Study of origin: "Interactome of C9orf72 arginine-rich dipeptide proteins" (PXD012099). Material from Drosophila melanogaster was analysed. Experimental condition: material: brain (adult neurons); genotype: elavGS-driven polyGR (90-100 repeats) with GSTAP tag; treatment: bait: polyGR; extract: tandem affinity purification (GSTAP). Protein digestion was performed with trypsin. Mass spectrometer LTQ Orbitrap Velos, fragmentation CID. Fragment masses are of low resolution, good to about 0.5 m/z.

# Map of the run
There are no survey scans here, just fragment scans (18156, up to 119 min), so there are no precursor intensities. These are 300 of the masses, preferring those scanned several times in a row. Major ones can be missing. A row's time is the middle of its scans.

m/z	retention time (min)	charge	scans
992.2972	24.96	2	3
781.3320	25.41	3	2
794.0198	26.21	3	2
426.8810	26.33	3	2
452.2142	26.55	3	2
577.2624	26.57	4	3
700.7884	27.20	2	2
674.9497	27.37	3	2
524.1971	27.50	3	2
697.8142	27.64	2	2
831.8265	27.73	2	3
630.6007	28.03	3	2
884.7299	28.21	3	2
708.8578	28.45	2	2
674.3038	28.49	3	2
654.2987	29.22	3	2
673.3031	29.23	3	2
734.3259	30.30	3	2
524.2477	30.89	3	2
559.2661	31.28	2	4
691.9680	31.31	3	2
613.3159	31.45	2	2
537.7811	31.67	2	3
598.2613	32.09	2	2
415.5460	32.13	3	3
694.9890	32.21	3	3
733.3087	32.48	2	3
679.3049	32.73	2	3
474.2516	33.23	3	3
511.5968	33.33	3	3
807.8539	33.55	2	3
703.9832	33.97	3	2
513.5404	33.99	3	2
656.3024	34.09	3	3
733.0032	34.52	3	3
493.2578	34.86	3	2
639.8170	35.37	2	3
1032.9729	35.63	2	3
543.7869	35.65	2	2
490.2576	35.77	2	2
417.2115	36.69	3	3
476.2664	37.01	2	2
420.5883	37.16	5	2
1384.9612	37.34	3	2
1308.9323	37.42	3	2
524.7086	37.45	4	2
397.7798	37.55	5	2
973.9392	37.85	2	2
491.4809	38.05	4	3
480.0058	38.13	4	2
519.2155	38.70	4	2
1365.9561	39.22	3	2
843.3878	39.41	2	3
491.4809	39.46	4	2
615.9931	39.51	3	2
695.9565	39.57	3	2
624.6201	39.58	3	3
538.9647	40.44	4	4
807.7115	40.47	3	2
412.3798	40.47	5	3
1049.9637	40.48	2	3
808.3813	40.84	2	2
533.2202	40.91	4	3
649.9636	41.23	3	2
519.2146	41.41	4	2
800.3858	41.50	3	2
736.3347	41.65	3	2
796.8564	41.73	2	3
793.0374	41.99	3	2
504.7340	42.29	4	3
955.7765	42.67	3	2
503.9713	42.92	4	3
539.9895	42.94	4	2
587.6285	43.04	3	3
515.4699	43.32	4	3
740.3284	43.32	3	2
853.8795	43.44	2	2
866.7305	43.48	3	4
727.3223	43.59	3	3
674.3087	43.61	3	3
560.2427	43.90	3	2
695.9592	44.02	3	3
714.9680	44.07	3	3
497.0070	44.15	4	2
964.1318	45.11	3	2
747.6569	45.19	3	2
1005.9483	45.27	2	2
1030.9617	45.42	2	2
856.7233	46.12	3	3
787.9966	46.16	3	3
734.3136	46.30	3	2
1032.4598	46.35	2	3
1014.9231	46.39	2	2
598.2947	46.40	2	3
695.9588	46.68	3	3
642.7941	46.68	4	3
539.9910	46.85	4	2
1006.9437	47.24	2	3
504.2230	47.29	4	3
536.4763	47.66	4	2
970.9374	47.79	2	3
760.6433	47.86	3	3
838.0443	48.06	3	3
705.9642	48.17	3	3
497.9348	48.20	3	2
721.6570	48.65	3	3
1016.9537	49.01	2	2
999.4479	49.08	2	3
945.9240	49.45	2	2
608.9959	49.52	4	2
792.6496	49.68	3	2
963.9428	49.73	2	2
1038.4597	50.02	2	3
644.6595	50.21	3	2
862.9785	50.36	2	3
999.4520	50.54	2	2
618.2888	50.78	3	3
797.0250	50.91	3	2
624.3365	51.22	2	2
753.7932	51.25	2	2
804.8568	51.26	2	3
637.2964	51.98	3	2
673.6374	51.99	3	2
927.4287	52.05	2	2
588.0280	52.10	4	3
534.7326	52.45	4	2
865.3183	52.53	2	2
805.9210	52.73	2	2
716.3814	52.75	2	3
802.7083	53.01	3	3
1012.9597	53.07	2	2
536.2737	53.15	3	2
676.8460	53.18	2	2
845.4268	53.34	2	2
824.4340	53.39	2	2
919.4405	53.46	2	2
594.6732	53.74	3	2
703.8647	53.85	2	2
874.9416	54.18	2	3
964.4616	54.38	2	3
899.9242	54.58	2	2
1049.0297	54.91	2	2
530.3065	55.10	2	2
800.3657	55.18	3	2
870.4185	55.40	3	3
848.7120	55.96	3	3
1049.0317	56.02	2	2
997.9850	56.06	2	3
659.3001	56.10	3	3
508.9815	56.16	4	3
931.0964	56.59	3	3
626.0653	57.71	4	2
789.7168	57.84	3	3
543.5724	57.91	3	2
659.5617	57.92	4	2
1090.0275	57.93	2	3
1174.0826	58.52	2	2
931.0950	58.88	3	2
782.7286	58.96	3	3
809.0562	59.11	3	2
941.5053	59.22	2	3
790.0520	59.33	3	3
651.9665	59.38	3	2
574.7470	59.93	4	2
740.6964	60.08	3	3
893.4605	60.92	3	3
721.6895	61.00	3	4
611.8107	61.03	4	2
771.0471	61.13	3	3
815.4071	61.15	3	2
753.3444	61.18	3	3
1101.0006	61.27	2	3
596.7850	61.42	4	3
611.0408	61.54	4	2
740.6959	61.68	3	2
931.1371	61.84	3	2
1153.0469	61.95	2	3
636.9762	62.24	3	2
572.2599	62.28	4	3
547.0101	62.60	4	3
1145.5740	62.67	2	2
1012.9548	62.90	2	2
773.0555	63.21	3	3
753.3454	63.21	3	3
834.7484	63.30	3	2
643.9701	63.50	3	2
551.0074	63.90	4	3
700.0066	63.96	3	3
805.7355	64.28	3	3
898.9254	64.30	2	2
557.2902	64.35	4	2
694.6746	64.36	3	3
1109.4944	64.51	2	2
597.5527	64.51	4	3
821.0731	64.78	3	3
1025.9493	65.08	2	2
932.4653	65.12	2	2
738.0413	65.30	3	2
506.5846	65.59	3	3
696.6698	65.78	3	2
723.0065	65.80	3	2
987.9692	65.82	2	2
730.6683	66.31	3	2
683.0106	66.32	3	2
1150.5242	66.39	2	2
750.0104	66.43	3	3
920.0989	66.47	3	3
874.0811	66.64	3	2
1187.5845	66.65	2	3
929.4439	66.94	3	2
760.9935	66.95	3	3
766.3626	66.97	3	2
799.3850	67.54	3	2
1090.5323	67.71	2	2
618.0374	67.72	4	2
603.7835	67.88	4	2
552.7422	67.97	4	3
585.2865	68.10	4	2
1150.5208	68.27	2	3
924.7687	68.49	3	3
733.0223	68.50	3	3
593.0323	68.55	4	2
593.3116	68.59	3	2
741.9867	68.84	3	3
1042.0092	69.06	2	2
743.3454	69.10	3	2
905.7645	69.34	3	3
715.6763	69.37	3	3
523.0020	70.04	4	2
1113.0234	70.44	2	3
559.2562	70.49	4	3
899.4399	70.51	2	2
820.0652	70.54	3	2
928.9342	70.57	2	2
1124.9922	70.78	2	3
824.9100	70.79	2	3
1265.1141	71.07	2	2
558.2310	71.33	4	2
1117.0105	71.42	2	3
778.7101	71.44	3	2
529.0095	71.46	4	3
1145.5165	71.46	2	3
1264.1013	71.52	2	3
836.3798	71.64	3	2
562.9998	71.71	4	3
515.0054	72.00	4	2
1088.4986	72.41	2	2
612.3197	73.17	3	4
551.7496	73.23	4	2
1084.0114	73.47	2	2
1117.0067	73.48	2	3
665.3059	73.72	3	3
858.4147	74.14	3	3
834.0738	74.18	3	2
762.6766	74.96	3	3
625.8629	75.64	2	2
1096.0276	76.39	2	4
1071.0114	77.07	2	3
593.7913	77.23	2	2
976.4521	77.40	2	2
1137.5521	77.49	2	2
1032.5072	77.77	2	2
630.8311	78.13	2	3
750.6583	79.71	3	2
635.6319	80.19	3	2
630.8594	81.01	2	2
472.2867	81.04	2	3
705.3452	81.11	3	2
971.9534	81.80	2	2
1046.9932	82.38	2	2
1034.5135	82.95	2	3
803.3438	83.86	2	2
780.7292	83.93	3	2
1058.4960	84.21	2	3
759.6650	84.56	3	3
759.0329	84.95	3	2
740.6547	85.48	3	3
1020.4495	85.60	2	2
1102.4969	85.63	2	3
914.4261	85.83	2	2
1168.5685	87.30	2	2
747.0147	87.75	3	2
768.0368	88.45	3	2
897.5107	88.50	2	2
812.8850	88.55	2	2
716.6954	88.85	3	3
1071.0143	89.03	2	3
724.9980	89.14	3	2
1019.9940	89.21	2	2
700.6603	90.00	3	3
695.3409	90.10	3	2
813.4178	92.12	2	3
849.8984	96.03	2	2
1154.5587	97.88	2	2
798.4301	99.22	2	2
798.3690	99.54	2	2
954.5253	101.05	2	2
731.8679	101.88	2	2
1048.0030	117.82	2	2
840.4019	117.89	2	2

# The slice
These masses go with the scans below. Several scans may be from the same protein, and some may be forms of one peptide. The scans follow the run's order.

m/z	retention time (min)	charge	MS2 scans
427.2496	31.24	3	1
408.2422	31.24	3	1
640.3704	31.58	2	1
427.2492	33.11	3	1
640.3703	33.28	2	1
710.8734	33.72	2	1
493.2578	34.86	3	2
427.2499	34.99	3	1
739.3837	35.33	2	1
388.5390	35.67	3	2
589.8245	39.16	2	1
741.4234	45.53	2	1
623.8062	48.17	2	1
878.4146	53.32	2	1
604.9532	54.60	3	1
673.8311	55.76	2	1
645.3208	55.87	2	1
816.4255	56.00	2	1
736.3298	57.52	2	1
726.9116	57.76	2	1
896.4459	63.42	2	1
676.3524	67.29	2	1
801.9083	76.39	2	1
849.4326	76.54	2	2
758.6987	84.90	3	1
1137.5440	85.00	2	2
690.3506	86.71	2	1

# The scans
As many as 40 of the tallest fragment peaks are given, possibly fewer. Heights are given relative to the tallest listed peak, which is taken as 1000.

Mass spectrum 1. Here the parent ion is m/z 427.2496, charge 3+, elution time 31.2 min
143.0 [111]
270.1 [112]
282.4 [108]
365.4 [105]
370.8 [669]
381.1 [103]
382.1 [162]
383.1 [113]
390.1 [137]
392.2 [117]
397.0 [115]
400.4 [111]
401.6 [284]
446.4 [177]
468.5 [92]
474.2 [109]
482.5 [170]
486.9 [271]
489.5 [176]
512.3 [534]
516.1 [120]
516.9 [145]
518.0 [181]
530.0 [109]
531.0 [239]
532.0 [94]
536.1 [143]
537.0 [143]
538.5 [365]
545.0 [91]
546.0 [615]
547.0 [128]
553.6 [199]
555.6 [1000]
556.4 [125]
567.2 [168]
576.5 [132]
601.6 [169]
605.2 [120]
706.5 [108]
Likeliest peptide: AVH[Carbamidomethyl]ILDKEAVK
Confidence in the match: uncertain
Close rivals: AVHILD[Carbamidomethyl]KEAVK [outside chance]
Localization is not certain.
Fragment annotation (best match): a2 at 143.0, b3 at 365.4, y9+++ at 370.8, y7++ at 401.6, y4 at 446.4, b8++ at 482.5, b9++ at 518.0, y9++ at 555.6, y10++ at 605.2, b6 at 706.5

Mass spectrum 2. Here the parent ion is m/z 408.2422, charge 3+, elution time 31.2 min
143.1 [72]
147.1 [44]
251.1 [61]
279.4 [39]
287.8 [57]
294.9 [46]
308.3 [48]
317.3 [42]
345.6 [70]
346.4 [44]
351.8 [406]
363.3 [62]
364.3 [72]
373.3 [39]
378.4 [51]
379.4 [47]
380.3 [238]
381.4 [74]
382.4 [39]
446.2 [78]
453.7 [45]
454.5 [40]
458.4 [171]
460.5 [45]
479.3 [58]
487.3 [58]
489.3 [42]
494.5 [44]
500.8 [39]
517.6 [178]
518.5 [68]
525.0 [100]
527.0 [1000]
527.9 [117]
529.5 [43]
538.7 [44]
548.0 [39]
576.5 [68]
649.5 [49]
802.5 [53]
Likeliest peptide: AVHILDKEAVK
Confidence in the match: secure
Fragment annotation: a2 at 143.1, y1 at 147.1, y5++ at 287.8, b3 at 308.3, y3 at 317.3, y9+++ at 351.8, b7-H2O++ at 380.3, y4 at 446.2, y8++ at 458.4, b9++ at 489.3, y9++ at 527.0, y10++ at 576.5, b6 at 649.5, y7 at 802.5

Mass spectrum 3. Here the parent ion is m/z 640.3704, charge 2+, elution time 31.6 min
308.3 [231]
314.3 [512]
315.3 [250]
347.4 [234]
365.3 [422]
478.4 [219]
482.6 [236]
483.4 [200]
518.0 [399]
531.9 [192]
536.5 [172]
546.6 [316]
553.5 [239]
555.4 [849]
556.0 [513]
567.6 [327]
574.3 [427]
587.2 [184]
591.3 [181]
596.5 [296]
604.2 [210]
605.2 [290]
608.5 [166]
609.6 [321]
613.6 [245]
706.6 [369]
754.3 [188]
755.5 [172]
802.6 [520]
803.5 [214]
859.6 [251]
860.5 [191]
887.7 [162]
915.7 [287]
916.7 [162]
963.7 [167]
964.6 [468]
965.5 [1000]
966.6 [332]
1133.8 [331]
Likeliest peptide: no reliable match

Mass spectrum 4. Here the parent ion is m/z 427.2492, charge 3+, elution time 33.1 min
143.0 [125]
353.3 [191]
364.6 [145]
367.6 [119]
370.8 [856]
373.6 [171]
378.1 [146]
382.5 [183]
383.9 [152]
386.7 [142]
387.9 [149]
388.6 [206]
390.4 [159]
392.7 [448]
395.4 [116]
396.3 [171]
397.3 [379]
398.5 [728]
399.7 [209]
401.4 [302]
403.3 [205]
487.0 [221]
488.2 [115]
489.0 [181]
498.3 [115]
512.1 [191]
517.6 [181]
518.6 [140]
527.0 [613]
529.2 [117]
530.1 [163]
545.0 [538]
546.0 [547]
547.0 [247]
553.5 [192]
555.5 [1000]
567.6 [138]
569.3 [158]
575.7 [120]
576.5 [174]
Likeliest peptide: AVHILDKE[Carbamidomethyl]AVK
Confidence in the match: outside chance
Close rivals: AVHILD[Carbamidomethyl]KEAVK [outside chance]; EHELKLELLR [outside chance]
Fragment annotation (best match): a2 at 143.0, y9+++ at 370.8, y6++ at 373.6, y8++ at 487.0, y9++ at 555.5, b10++ at 567.6

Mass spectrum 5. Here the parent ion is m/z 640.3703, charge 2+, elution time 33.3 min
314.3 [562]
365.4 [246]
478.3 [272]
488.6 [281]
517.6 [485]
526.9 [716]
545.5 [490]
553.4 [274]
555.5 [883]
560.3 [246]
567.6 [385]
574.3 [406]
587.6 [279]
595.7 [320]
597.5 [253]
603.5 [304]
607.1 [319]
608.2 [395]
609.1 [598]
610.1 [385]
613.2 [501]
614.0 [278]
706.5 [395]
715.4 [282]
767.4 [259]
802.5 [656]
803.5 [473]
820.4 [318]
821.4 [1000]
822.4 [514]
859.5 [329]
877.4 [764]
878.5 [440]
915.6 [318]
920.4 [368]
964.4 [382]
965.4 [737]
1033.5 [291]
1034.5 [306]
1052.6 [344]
Likeliest peptide: [Carbamidomethyl]-AVHILDKEAVK
Confidence in the match: uncertain
Close rivals: AVH[Carbamidomethyl]ILDKEAVK [outside chance]
Localization is not certain.
Fragment annotation (best match): b3 at 365.4, b4 at 478.3, y9++ at 526.9, y5 at 574.3, b6 at 706.5, y7 at 802.5, y8 at 915.6, b9 at 1034.5, y9 at 1052.6

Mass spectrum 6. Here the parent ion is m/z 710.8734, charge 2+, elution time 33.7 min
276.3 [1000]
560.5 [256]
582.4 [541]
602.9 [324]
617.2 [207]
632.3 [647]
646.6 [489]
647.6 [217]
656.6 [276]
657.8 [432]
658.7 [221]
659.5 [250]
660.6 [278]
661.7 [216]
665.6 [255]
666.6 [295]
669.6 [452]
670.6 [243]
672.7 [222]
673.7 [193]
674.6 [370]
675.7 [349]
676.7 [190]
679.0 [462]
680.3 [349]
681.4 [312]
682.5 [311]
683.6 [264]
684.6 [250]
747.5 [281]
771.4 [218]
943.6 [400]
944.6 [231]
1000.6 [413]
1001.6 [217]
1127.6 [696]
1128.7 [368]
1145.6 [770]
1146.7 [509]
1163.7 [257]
Likeliest peptide: EKYGPVDKLDTR
Confidence in the match: secure
Fragment annotation: y2 at 276.3, y10++ at 582.4, y5 at 632.3, y11++ at 646.6, y6 at 747.5, b7-H2O at 771.4, y8 at 943.6, y8 iso1 at 944.6, y9 at 1000.6, y9 iso1 at 1001.6, b10-H2O at 1127.6, b10-H2O iso1 at 1128.7, b10 at 1145.6, b10 iso1 at 1146.7, y10 at 1163.7

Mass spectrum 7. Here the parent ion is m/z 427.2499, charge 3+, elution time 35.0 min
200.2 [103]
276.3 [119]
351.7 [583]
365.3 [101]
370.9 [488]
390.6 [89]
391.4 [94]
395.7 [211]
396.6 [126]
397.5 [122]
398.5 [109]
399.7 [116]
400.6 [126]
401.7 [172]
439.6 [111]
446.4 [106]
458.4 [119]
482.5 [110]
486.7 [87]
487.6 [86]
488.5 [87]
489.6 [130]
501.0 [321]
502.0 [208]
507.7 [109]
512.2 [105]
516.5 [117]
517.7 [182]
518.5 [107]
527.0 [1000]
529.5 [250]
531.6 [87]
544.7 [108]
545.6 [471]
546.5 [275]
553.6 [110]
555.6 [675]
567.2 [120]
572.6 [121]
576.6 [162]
Compared with scan 2, this peptide measures about 57.02 Da heavier. The peaks in common include that scan's y4 and y8++. Shifted by that mass, divided by the ion's charge: that scan's b3 to 365.3, y9++ to 555.6, y9+++ to 370.9.
Likeliest peptide: AVH[Carbamidomethyl]ILDKEAVK
Confidence in the match: uncertain
Close rivals: [Carbamidomethyl]-AVHILDKEAVK [outside chance]
Localization is not certain.
Fragment annotation (best match): b3 at 365.3, y9+++ at 370.9, y7++ at 401.7, y4 at 446.4, y8++ at 458.4, b8++ at 482.5, y9++ at 555.6, b10++ at 567.2

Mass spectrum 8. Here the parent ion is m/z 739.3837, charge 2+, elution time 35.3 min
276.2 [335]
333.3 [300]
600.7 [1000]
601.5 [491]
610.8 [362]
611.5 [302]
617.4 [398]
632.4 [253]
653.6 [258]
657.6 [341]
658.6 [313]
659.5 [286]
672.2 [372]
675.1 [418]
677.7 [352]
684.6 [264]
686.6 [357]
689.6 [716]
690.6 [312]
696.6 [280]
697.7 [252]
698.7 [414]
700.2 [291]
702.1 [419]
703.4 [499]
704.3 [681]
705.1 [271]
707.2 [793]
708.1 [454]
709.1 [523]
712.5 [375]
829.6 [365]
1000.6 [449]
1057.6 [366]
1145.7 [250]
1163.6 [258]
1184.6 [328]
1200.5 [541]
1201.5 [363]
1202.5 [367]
Likeliest peptide: EKYGPVDKLD[Carbamidomethyl]TR
Confidence in the match: outside chance
Close rivals: EKYGPVD[Carbamidomethyl]KLDTR [outside chance]; EKYGPVDK[Carbamidomethyl]LDTR [outside chance]
Localization is not certain.
Fragment annotation (best match): y2 at 276.2, y10++ at 610.8, y11++ at 675.1, y8 at 1000.6, y9 at 1057.6, b10 at 1202.5

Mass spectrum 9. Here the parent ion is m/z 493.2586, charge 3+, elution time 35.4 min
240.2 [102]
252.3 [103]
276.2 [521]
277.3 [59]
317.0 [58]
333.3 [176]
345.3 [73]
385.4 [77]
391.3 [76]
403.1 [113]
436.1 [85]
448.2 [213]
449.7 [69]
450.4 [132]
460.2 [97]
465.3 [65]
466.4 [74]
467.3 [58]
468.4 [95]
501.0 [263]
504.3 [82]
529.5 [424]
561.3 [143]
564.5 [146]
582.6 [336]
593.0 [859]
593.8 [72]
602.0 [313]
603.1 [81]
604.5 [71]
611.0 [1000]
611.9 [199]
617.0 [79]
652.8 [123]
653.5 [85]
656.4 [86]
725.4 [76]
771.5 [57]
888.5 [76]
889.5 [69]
Likeliest peptide: EKYGPVDKLD[Carbamidomethyl]TR
Confidence in the match: favoured
Fragment annotation: y2 at 276.2, y5++ at 345.3, y6++ or b3-H2O at 403.1, y3 at 448.2, b4-H2O at 460.2, y8++ at 501.0, y9++ at 529.5, y4 at 561.3, b10-H2O++ at 593.0, b10++ at 602.0, y10++ at 611.0, b11++ at 652.8, b6-H2O at 656.4, b7-H2O at 771.5

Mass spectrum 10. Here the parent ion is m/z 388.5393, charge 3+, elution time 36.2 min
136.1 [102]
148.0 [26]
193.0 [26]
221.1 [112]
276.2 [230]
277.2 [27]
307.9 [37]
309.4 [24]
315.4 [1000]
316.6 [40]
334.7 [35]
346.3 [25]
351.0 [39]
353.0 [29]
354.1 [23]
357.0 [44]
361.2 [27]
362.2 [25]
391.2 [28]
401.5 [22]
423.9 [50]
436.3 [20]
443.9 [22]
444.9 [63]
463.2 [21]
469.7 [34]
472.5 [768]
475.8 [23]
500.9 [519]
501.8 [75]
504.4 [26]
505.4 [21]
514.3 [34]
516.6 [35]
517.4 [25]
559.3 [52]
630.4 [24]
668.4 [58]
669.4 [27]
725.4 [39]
Likeliest peptide: YGPVDKLDTR
Confidence in the match: secure
Fragment annotation: immonium Y at 136.1, b2 at 221.1, y2 at 276.2, y8+++ at 315.4, y3 at 391.2, y7++ at 423.9, b8++ at 444.9, y8++ at 472.5, y9++ at 500.9, y4 at 504.4

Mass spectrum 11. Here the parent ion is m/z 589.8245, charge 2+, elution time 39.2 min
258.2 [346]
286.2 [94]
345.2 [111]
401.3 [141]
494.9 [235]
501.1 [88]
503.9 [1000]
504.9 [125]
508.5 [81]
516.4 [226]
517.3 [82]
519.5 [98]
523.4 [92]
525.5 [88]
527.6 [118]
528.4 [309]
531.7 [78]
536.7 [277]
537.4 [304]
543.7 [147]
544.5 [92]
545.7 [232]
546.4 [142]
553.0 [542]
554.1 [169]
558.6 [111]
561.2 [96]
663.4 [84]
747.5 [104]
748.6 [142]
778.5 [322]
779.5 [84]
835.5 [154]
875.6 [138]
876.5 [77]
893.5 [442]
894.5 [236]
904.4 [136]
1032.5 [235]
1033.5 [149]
Likeliest peptide: D[Carbamidomethyl]LDFDKLKK
Confidence in the match: uncertain
Close rivals: [Carbamidomethyl]-DLDFDKLKK [outside chance]
Localization is not certain.
Fragment annotation (best match): a2 at 258.2, b2 at 286.2, b3 at 401.3, y8++ at 503.9, y4 at 516.4, y4 iso1 at 517.3, b5 at 663.4, y6 at 778.5, y6 iso1 at 779.5, y7 at 893.5, y7 iso1 at 894.5, b7 at 904.4, b8 at 1032.5, b8 iso1 at 1033.5

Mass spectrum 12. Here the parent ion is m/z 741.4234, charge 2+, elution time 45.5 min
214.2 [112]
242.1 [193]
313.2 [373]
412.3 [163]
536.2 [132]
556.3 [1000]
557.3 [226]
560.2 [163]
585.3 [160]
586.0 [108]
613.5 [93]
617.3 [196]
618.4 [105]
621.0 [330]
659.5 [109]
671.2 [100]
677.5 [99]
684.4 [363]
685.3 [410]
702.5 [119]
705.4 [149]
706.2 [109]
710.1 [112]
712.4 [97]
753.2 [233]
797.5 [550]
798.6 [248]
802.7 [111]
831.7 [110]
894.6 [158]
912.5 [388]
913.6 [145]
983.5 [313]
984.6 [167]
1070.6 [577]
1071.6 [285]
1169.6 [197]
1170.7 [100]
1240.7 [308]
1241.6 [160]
Likeliest peptide: [Carbamidomethyl]-ALAVSADLKPNGIR
Confidence in the match: favoured
Fragment annotation: a2 at 214.2, b2 at 242.1, b3 at 313.2, b4 at 412.3, y5 at 556.3, y5 iso1 at 557.3, y11++ at 585.3, y12++ at 621.0, y13++ at 677.5, y6 at 684.4, b7 at 685.3, y7 at 797.5, y7 iso1 at 798.6, y8-H2O at 894.6, y8 at 912.5, y8 iso1 at 913.6, y9 at 983.5, y9 iso1 at 984.6, y10 at 1070.6, y10 iso1 at 1071.6, y11 at 1169.6, y11 iso1 at 1170.7, y12 at 1240.7, y12 iso1 at 1241.6

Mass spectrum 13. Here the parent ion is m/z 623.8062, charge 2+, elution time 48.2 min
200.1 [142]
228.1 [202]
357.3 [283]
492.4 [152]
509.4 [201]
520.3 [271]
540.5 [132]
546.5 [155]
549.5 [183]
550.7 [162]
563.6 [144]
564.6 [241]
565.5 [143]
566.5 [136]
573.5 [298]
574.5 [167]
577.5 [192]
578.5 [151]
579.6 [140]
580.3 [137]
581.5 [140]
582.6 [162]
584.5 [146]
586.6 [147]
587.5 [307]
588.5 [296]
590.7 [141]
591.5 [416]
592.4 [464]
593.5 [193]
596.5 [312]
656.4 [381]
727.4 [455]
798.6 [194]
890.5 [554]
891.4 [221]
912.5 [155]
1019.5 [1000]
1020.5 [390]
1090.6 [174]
Likeliest peptide: [Carbamidomethyl]-VAEYAFQYAK
Confidence in the match: favoured
Fragment annotation: a2 or y2-H2O at 200.1, b2 at 228.1, b3 at 357.3, a4 or y4-NH3 at 492.4, y4 at 509.4, b4 at 520.3, b5 at 591.5, y5 at 656.4, y6 at 727.4, y7 at 890.5, y7 iso1 at 891.4, y8 at 1019.5, y8 iso1 at 1020.5, y9 at 1090.6

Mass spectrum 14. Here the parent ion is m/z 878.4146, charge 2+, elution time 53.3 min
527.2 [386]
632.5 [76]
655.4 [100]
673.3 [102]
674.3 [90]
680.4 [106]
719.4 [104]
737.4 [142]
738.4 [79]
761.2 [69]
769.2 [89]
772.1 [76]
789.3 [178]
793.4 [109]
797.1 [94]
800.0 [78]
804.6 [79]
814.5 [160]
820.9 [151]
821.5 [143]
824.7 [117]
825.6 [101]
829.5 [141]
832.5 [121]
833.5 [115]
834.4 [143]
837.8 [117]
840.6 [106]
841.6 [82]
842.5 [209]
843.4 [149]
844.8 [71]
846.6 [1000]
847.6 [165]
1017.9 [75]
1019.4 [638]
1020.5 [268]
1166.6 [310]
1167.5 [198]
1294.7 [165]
Likeliest peptide: DM[Oxidation]AQKFPEIQFEEK
Confidence in the match: secure
Fragment annotation: y5 at 680.4, b6-H2O at 719.4, b6 at 737.4, b6 iso1 at 738.4, y6 at 793.4, y13++ at 820.9, b7 at 834.4, y8 at 1019.4, y8 iso1 at 1020.5, y9 at 1166.6, y9 iso1 at 1167.5, y10 at 1294.7

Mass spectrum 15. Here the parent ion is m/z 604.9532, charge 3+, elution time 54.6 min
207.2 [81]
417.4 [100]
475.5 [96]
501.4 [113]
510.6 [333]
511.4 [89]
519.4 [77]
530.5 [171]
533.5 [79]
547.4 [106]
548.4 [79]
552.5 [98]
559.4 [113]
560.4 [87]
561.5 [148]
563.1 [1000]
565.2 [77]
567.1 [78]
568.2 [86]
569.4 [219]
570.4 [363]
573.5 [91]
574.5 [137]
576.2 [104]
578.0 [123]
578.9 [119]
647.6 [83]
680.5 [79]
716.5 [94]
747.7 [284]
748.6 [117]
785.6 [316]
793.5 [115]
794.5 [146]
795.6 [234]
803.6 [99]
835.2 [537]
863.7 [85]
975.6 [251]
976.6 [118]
Against scan 14, this peptide measures about 57.02 Da heavier. The peaks in common include scan 14's y5 and y6. Shifted by that mass: scan 14's b6 to 794.5.
Likeliest peptide: [Carbamidomethyl]-DM[Oxidation]AQKFPEIQFEEK
Confidence in the match: uncertain
Close rivals: D[Carbamidomethyl]M[Oxidation]AQKFPEIQFEEK [outside chance]
Localization is not certain.
Fragment annotation (best match): y8-H2O++ or b4-H2O at 501.4, y8++ at 510.6, b4 at 519.4, y4 at 552.5, y5 at 680.5, y12++ at 747.7, y6 at 793.5, b6 at 794.5

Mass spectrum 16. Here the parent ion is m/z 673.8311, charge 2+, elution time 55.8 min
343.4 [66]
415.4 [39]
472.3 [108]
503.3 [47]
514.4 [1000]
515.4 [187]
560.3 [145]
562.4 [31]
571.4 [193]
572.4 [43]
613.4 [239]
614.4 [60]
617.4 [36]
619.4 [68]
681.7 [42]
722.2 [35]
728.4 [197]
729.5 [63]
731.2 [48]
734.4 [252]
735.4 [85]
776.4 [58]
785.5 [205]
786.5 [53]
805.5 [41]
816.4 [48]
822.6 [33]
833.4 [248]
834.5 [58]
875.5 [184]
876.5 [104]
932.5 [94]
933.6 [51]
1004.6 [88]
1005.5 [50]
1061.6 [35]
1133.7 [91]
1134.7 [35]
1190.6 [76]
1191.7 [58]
Likeliest peptide: [Carbamidomethyl]-VGEEFDVPLER
Confidence in the match: favoured
Fragment annotation: b3 at 343.4, b4 at 472.3, y4 at 514.4, y4 iso1 at 515.4, y5 at 613.4, y5 iso1 at 614.4, b5 at 619.4, y6 at 728.4, y6 iso1 at 729.5, b6 at 734.4, b6 iso1 at 735.4, a7 at 805.5, b7-NH3 at 816.4, b7 at 833.4, b7 iso1 at 834.5, y7 at 875.5, y7 iso1 at 876.5, y8 at 1004.6, y8 iso1 at 1005.5, y9 at 1133.7, y9 iso1 at 1134.7, y10 at 1190.6, y10 iso1 at 1191.7

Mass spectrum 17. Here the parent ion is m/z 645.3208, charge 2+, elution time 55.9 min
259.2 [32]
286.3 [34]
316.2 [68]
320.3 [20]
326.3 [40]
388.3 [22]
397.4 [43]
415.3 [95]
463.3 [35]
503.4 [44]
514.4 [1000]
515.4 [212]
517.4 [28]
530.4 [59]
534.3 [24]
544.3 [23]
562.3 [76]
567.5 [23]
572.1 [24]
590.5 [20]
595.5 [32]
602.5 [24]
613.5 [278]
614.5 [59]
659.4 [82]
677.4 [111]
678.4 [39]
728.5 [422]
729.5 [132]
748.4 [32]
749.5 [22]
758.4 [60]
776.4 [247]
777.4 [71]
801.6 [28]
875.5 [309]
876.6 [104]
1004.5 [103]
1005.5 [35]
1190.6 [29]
Likeliest peptide: VGEEFDVPLER
Confidence in the match: secure
Fragment annotation: b4-H2O at 397.4, b4 at 415.3, y4 at 514.4, y4 iso1 at 515.4, a5 at 534.3, b5-H2O at 544.3, b5 at 562.3, y9++ at 567.5, y5-H2O at 595.5, y5 at 613.5, y5 iso1 at 614.5, b6-H2O at 659.4, b6 at 677.4, b6 iso1 at 678.4, y6 at 728.5, y6 iso1 at 729.5, a7 at 748.4, b7-H2O at 758.4, b7 at 776.4, b7 iso1 at 777.4, y7 at 875.5, y7 iso1 at 876.6, y8 at 1004.5, y8 iso1 at 1005.5, y10 at 1190.6

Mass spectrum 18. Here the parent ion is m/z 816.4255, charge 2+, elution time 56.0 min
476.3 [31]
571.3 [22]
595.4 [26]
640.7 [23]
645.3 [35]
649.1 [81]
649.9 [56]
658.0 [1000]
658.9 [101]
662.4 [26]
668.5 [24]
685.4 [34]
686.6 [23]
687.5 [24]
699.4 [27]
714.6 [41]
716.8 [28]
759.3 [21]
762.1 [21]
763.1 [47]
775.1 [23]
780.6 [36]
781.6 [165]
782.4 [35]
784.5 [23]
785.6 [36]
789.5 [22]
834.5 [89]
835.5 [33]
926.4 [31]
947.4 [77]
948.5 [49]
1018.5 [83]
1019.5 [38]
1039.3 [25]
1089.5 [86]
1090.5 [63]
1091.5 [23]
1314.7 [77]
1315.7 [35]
Likeliest peptide: FGIPQAAID[Carbamidomethyl]SVNTNK
Confidence in the match: probable
Fragment annotation: y4 at 476.3, y6-NH3 at 645.3, y12-H2O++ at 649.1, y12++ at 658.0, y6 at 662.4, b7-NH3 at 668.5, b7 at 685.4, y13++ at 714.6, b8-H2O at 780.6, b8-NH3 at 781.6, y7 at 834.5, y7 iso1 at 835.5, y8 at 947.4, y8 iso1 at 948.5, y9 at 1018.5, y9 iso1 at 1019.5, y10 at 1089.5, y10 iso1 at 1090.5, y12 at 1314.7, y12 iso1 at 1315.7

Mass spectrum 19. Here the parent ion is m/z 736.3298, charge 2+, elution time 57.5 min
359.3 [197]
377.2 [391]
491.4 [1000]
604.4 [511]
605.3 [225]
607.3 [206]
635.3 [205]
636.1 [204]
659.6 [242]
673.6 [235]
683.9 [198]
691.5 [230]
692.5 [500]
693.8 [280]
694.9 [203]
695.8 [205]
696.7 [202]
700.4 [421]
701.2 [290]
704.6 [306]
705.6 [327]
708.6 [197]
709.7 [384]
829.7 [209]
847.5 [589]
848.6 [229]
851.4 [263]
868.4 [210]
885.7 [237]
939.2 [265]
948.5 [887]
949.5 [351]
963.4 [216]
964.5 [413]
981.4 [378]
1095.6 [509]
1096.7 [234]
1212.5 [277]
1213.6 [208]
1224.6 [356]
Likeliest peptide: C[Carbamidomethyl]SEFTNEIC[Carbamidomethyl]AKL
Confidence in the match: secure
Fragment annotation: b3-H2O at 359.3, b3 at 377.2, y4 at 491.4, y5 at 604.4, y5 iso1 at 605.3, b5-H2O at 607.3, y7 at 847.5, y7 iso1 at 848.6, b7-NH3 at 851.4, b7 at 868.4, y8 at 948.5, y8 iso1 at 949.5, b8-H2O at 963.4, b8-NH3 at 964.5, b8 at 981.4, y9 at 1095.6, y9 iso1 at 1096.7, b10 at 1212.5, b10 iso1 at 1213.6, y10 at 1224.6

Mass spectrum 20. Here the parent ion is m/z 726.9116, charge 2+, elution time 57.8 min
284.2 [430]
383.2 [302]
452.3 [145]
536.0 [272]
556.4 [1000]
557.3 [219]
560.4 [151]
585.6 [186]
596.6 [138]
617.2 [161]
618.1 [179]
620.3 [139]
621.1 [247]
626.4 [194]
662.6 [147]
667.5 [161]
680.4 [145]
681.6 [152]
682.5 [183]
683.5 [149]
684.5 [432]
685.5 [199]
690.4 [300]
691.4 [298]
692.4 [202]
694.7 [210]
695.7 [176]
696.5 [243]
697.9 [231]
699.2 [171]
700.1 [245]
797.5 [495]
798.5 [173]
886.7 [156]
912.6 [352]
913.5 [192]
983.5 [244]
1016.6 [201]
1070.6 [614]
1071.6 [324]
Likeliest peptide: [Formyl]-ALAVSADLKPNGIR
Confidence in the match: favoured
Fragment annotation: b3 at 284.2, b4 at 383.2, b5-H2O at 452.3, y10++ at 536.0, y5 at 556.4, y5 iso1 at 557.3, y11++ at 585.6, y12++ at 621.1, y6-NH3 at 667.5, y6 at 684.5, y6 iso1 at 685.5, y7 at 797.5, y7 iso1 at 798.5, y8 at 912.6, y8 iso1 at 913.5, y9 at 983.5, y10 at 1070.6, y10 iso1 at 1071.6

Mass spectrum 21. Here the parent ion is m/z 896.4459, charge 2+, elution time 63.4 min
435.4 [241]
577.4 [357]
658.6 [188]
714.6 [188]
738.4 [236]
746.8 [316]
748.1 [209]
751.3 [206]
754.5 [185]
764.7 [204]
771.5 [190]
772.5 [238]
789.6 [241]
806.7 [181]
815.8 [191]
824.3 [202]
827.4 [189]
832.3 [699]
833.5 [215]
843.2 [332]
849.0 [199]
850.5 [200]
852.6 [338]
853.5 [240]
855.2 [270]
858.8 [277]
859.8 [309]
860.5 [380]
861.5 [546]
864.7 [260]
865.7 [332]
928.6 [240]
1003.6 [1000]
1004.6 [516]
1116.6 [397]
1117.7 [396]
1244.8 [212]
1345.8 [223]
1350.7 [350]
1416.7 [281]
Likeliest peptide: NNFATQINGPANDFLR
Confidence in the match: probable
Fragment annotation: y3 at 435.4, b7-H2O at 771.5, b7-NH3 at 772.5, b7 at 789.6, y7 at 832.3, y9 at 1003.6, y9 iso1 at 1004.6, y10 at 1116.6, y11 at 1244.8, y12 at 1345.8, y13 at 1416.7

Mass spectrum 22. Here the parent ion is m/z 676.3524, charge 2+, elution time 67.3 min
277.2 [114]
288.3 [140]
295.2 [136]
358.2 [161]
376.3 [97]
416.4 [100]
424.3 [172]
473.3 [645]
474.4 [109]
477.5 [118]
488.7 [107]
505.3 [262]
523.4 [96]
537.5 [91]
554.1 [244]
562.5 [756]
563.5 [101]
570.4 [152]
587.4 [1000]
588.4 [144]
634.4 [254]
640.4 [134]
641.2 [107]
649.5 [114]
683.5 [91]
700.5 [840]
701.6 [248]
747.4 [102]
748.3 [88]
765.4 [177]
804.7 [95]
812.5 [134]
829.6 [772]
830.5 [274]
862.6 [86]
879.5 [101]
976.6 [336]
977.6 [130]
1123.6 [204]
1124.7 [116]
Likeliest peptide: EVFFELNGQLR
Confidence in the match: secure
Fragment annotation: y2 at 288.3, b3-H2O at 358.2, b3 at 376.3, y3 at 416.4, y4 at 473.3, y4 iso1 at 474.4, b4-H2O at 505.3, b4 at 523.4, y9++ at 562.5, y5-NH3 at 570.4, y5 at 587.4, y5 iso1 at 588.4, b5-H2O at 634.4, y6 at 700.5, y6 iso1 at 701.6, b6-H2O at 747.4, b6 at 765.4, y7-NH3 at 812.5, y7 at 829.6, y7 iso1 at 830.5, b7 at 879.5, y8 at 976.6, y8 iso1 at 977.6, y9 at 1123.6, y9 iso1 at 1124.7

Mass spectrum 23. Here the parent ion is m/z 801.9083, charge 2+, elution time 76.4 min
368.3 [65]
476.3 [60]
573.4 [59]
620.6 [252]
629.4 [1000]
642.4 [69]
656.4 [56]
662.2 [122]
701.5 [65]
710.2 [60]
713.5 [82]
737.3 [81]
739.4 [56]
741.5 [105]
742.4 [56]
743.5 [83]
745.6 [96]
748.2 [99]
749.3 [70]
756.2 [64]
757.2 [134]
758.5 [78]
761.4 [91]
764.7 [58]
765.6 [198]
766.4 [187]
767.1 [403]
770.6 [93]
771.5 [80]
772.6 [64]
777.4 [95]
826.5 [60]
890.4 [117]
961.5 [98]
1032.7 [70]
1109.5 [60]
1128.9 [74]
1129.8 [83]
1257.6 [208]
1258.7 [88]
Likeliest peptide: [Formyl]-FGIPQAAIDSVNTNK
Confidence in the match: probable
Fragment annotation: y4 at 476.3, y12-H2O++ at 620.6, y12++ at 629.4, b6 at 642.4, y6 at 662.2, b7 at 713.5, y7 at 777.4, b8 at 826.5, y8 at 890.4, y9 at 961.5, b11-H2O at 1109.5, y12 at 1257.6, y12 iso1 at 1258.7

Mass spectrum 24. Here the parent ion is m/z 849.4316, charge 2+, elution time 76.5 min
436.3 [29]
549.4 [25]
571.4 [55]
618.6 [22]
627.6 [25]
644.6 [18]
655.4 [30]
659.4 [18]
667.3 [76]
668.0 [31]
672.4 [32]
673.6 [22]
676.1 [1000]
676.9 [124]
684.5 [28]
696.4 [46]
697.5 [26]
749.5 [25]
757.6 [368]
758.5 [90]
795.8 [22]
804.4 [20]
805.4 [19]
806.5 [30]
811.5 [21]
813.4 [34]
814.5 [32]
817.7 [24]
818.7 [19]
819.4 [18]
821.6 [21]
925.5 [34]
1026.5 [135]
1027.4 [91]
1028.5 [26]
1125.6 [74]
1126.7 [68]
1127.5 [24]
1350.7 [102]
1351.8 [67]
Likeliest peptide: ALYPQVTNDFLNFR
Confidence in the match: secure
Fragment annotation: y3 at 436.3, y4 at 549.4, b6-NH3 at 655.4, b6 at 672.4, y11++ at 676.1, y5 at 696.4, y5 iso1 at 697.5, y12++ at 757.6, y6 at 811.5, y7 at 925.5, y8 at 1026.5, y8 iso1 at 1027.4, y9 at 1125.6, y11 at 1350.7, y11 iso1 at 1351.8

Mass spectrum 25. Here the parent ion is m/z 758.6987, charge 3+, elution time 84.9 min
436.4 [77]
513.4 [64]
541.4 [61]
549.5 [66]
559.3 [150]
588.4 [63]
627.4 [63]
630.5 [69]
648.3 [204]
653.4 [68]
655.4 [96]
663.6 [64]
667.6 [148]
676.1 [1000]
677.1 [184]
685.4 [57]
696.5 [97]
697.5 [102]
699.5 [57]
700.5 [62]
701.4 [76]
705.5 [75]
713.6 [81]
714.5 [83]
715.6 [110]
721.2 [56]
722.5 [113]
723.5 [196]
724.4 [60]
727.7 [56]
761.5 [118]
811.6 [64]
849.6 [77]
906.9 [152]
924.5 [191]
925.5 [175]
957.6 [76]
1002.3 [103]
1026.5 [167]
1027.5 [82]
Compared with scan 24, the neutral mass is about 576.23 Da heavier. The peaks in common include that scan's y3, y4, y5, y6, y8 and y11++.
Likeliest peptide: [Carbamidomethyl]-DVM[Oxidation]SAALYPQVTNDFLNFR
Confidence in the match: uncertain
Close rivals: D[Carbamidomethyl]VM[Oxidation]SAALYPQVTNDFLNFR [outside chance]
Localization is not certain.
Fragment annotation (best match): y3 at 436.4, y4 at 549.5, b5-H2O at 559.3, y10++ at 627.4, b6 at 648.3, y11++ at 676.1, y5 at 696.5, b13-H2O++ at 723.5, b7 at 761.5, y6 at 811.6, y14++ at 849.6, b8 at 924.5, y17++ at 1002.3, y8 at 1026.5, y8 iso1 at 1027.5

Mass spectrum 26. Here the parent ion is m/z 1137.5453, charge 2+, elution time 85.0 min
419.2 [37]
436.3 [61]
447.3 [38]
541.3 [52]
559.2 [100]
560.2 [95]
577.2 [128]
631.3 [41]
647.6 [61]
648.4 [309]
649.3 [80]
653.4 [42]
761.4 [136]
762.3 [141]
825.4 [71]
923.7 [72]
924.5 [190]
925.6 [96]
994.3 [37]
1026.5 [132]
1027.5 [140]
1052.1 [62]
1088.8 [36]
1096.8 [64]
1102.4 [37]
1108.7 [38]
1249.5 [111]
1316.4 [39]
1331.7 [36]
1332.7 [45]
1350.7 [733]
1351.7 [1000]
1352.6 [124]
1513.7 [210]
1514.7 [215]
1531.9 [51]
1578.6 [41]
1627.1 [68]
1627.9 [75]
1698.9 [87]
Against scan 24, this peptide measures about 576.23 Da heavier. Shared peaks include scan 24's y3, y7, y8 and y11.
Likeliest peptide: [Carbamidomethyl]-DVM[Oxidation]SAALYPQVTNDFLNFR
Confidence in the match: favoured
Close rivals: D[Carbamidomethyl]VM[Oxidation]SAALYPQVTNDFLNFR [outside chance]
Localization is not certain.
Fragment annotation (best match): y3 at 436.3, b5-H2O at 559.2, b5 at 577.2, b6-NH3 at 631.3, b6 at 648.4, b6 iso1 at 649.3, b7 at 761.4, b8 at 924.5, y7 at 925.6, y8 at 1026.5, y9-NH3 at 1108.7, b12-H2O at 1331.7, y11 at 1350.7, y12 at 1513.7, y12 iso1 at 1514.7, y13 at 1627.1, y13 iso1 at 1627.9

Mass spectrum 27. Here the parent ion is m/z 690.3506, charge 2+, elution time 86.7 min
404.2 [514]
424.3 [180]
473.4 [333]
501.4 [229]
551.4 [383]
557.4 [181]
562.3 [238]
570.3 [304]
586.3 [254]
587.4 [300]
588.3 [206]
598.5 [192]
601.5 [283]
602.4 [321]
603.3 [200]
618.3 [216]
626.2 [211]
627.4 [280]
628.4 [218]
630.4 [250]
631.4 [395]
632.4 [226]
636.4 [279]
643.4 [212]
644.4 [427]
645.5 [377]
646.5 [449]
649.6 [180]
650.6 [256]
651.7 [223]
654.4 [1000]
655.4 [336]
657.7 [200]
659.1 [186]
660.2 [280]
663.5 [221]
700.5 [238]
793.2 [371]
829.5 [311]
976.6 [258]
Relative to scan 22, this peptide measures about 28.00 Da heavier. Recurring here: that scan's y4, y5, y6, y7, y8 and y9++. Moved by the same mass: scan 22's b3 to 404.2, b4 to 551.4.
Likeliest peptide: [Formyl]-EVFFELNGQLR
Confidence in the match: probable
Fragment annotation: b3 at 404.2, y4 at 473.4, b4 at 551.4, y9++ at 562.3, y5 at 587.4, y6 at 700.5, y7 at 829.5, y8 at 976.6

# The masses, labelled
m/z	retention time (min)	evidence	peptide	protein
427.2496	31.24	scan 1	AVH[Carbamidomethyl]ILDKEAVK (uncertain)	Pcb, if the peptide is right
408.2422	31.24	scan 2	AVHILDKEAVK	Pcb
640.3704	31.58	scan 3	not assigned	-
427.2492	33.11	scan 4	AVHILDKE[Carbamidomethyl]AVK (only a guess)	Pcb, if the peptide is right
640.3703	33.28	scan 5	[Carbamidomethyl]-AVHILDKEAVK (only a guess)	Pcb, if the peptide is right
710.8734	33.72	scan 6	EKYGPVDKLDTR	Pcb
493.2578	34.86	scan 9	EKYGPVDKLD[Carbamidomethyl]TR (uncertain)	Pcb, if the peptide is right
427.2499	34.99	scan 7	AVH[Carbamidomethyl]ILDKEAVK (uncertain)	Pcb, if the peptide is right
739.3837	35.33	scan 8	EKYGPVDKLD[Carbamidomethyl]TR (only a guess)	Pcb, if the peptide is right
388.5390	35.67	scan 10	YGPVDKLDTR	Pcb
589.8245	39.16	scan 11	D[Carbamidomethyl]LDFDKLKK (site uncertain)	Pcb
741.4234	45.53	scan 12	[Carbamidomethyl]-ALAVSADLKPNGIR (uncertain)	Pcb, if the peptide is right
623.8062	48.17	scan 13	[Carbamidomethyl]-VAEYAFQYAK (uncertain)	Idh3a, if the peptide is right
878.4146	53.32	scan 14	DM[Oxidation]AQKFPEIQFEEK	Idh3a
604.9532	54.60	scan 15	[Carbamidomethyl]-DM[Oxidation]AQKFPEIQFEEK (site uncertain)	Idh3a
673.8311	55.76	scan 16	[Carbamidomethyl]-VGEEFDVPLER (uncertain)	Pcb, if the peptide is right
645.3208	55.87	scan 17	VGEEFDVPLER	Pcb
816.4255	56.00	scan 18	FGIPQAAID[Carbamidomethyl]SVNTNK	Idh3a
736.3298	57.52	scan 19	C[Carbamidomethyl]SEFTNEIC[Carbamidomethyl]AKL	Idh3a
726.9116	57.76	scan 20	[Formyl]-ALAVSADLKPNGIR (uncertain)	Pcb, if the peptide is right
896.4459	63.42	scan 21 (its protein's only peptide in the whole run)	NNFATQINGPANDFLR	Cnot4 (rests on one peptide)
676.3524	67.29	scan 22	EVFFELNGQLR	Pcb
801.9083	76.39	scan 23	[Formyl]-FGIPQAAIDSVNTNK	Idh3a
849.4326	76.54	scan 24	ALYPQVTNDFLNFR	Pcb
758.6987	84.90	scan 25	[Carbamidomethyl]-DVM[Oxidation]SAALYPQVTNDFLNFR (uncertain)	Pcb, if the peptide is right
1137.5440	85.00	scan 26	[Carbamidomethyl]-DVM[Oxidation]SAALYPQVTNDFLNFR (uncertain)	Pcb, if the peptide is right
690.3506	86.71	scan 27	[Formyl]-EVFFELNGQLR	Pcb

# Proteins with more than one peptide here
- Scans 2, 6, 10, 11, 17, 22, 24 and 27: 7 peptides of Pyruvate carboxylase (Pcb, Q0E9E2). These scans cover residues 1003-1011, 1029-1054, 1062-1072 and 1094-1115 of its 1197 residues. Scans 1, 4, 5, 7, 8, 9, 12, 16, 20, 25 and 26 may belong here too.
- Scans 14, 15, 18, 19 and 23: 3 peptides of Probable isocitrate dehydrogenase [NAD] subunit alpha, mitochondrial (Idh3a, Q9VWH4). These scans cover residues 94-108, 233-246 and 366-377 of its 377 residues. Scan 13 may belong here too.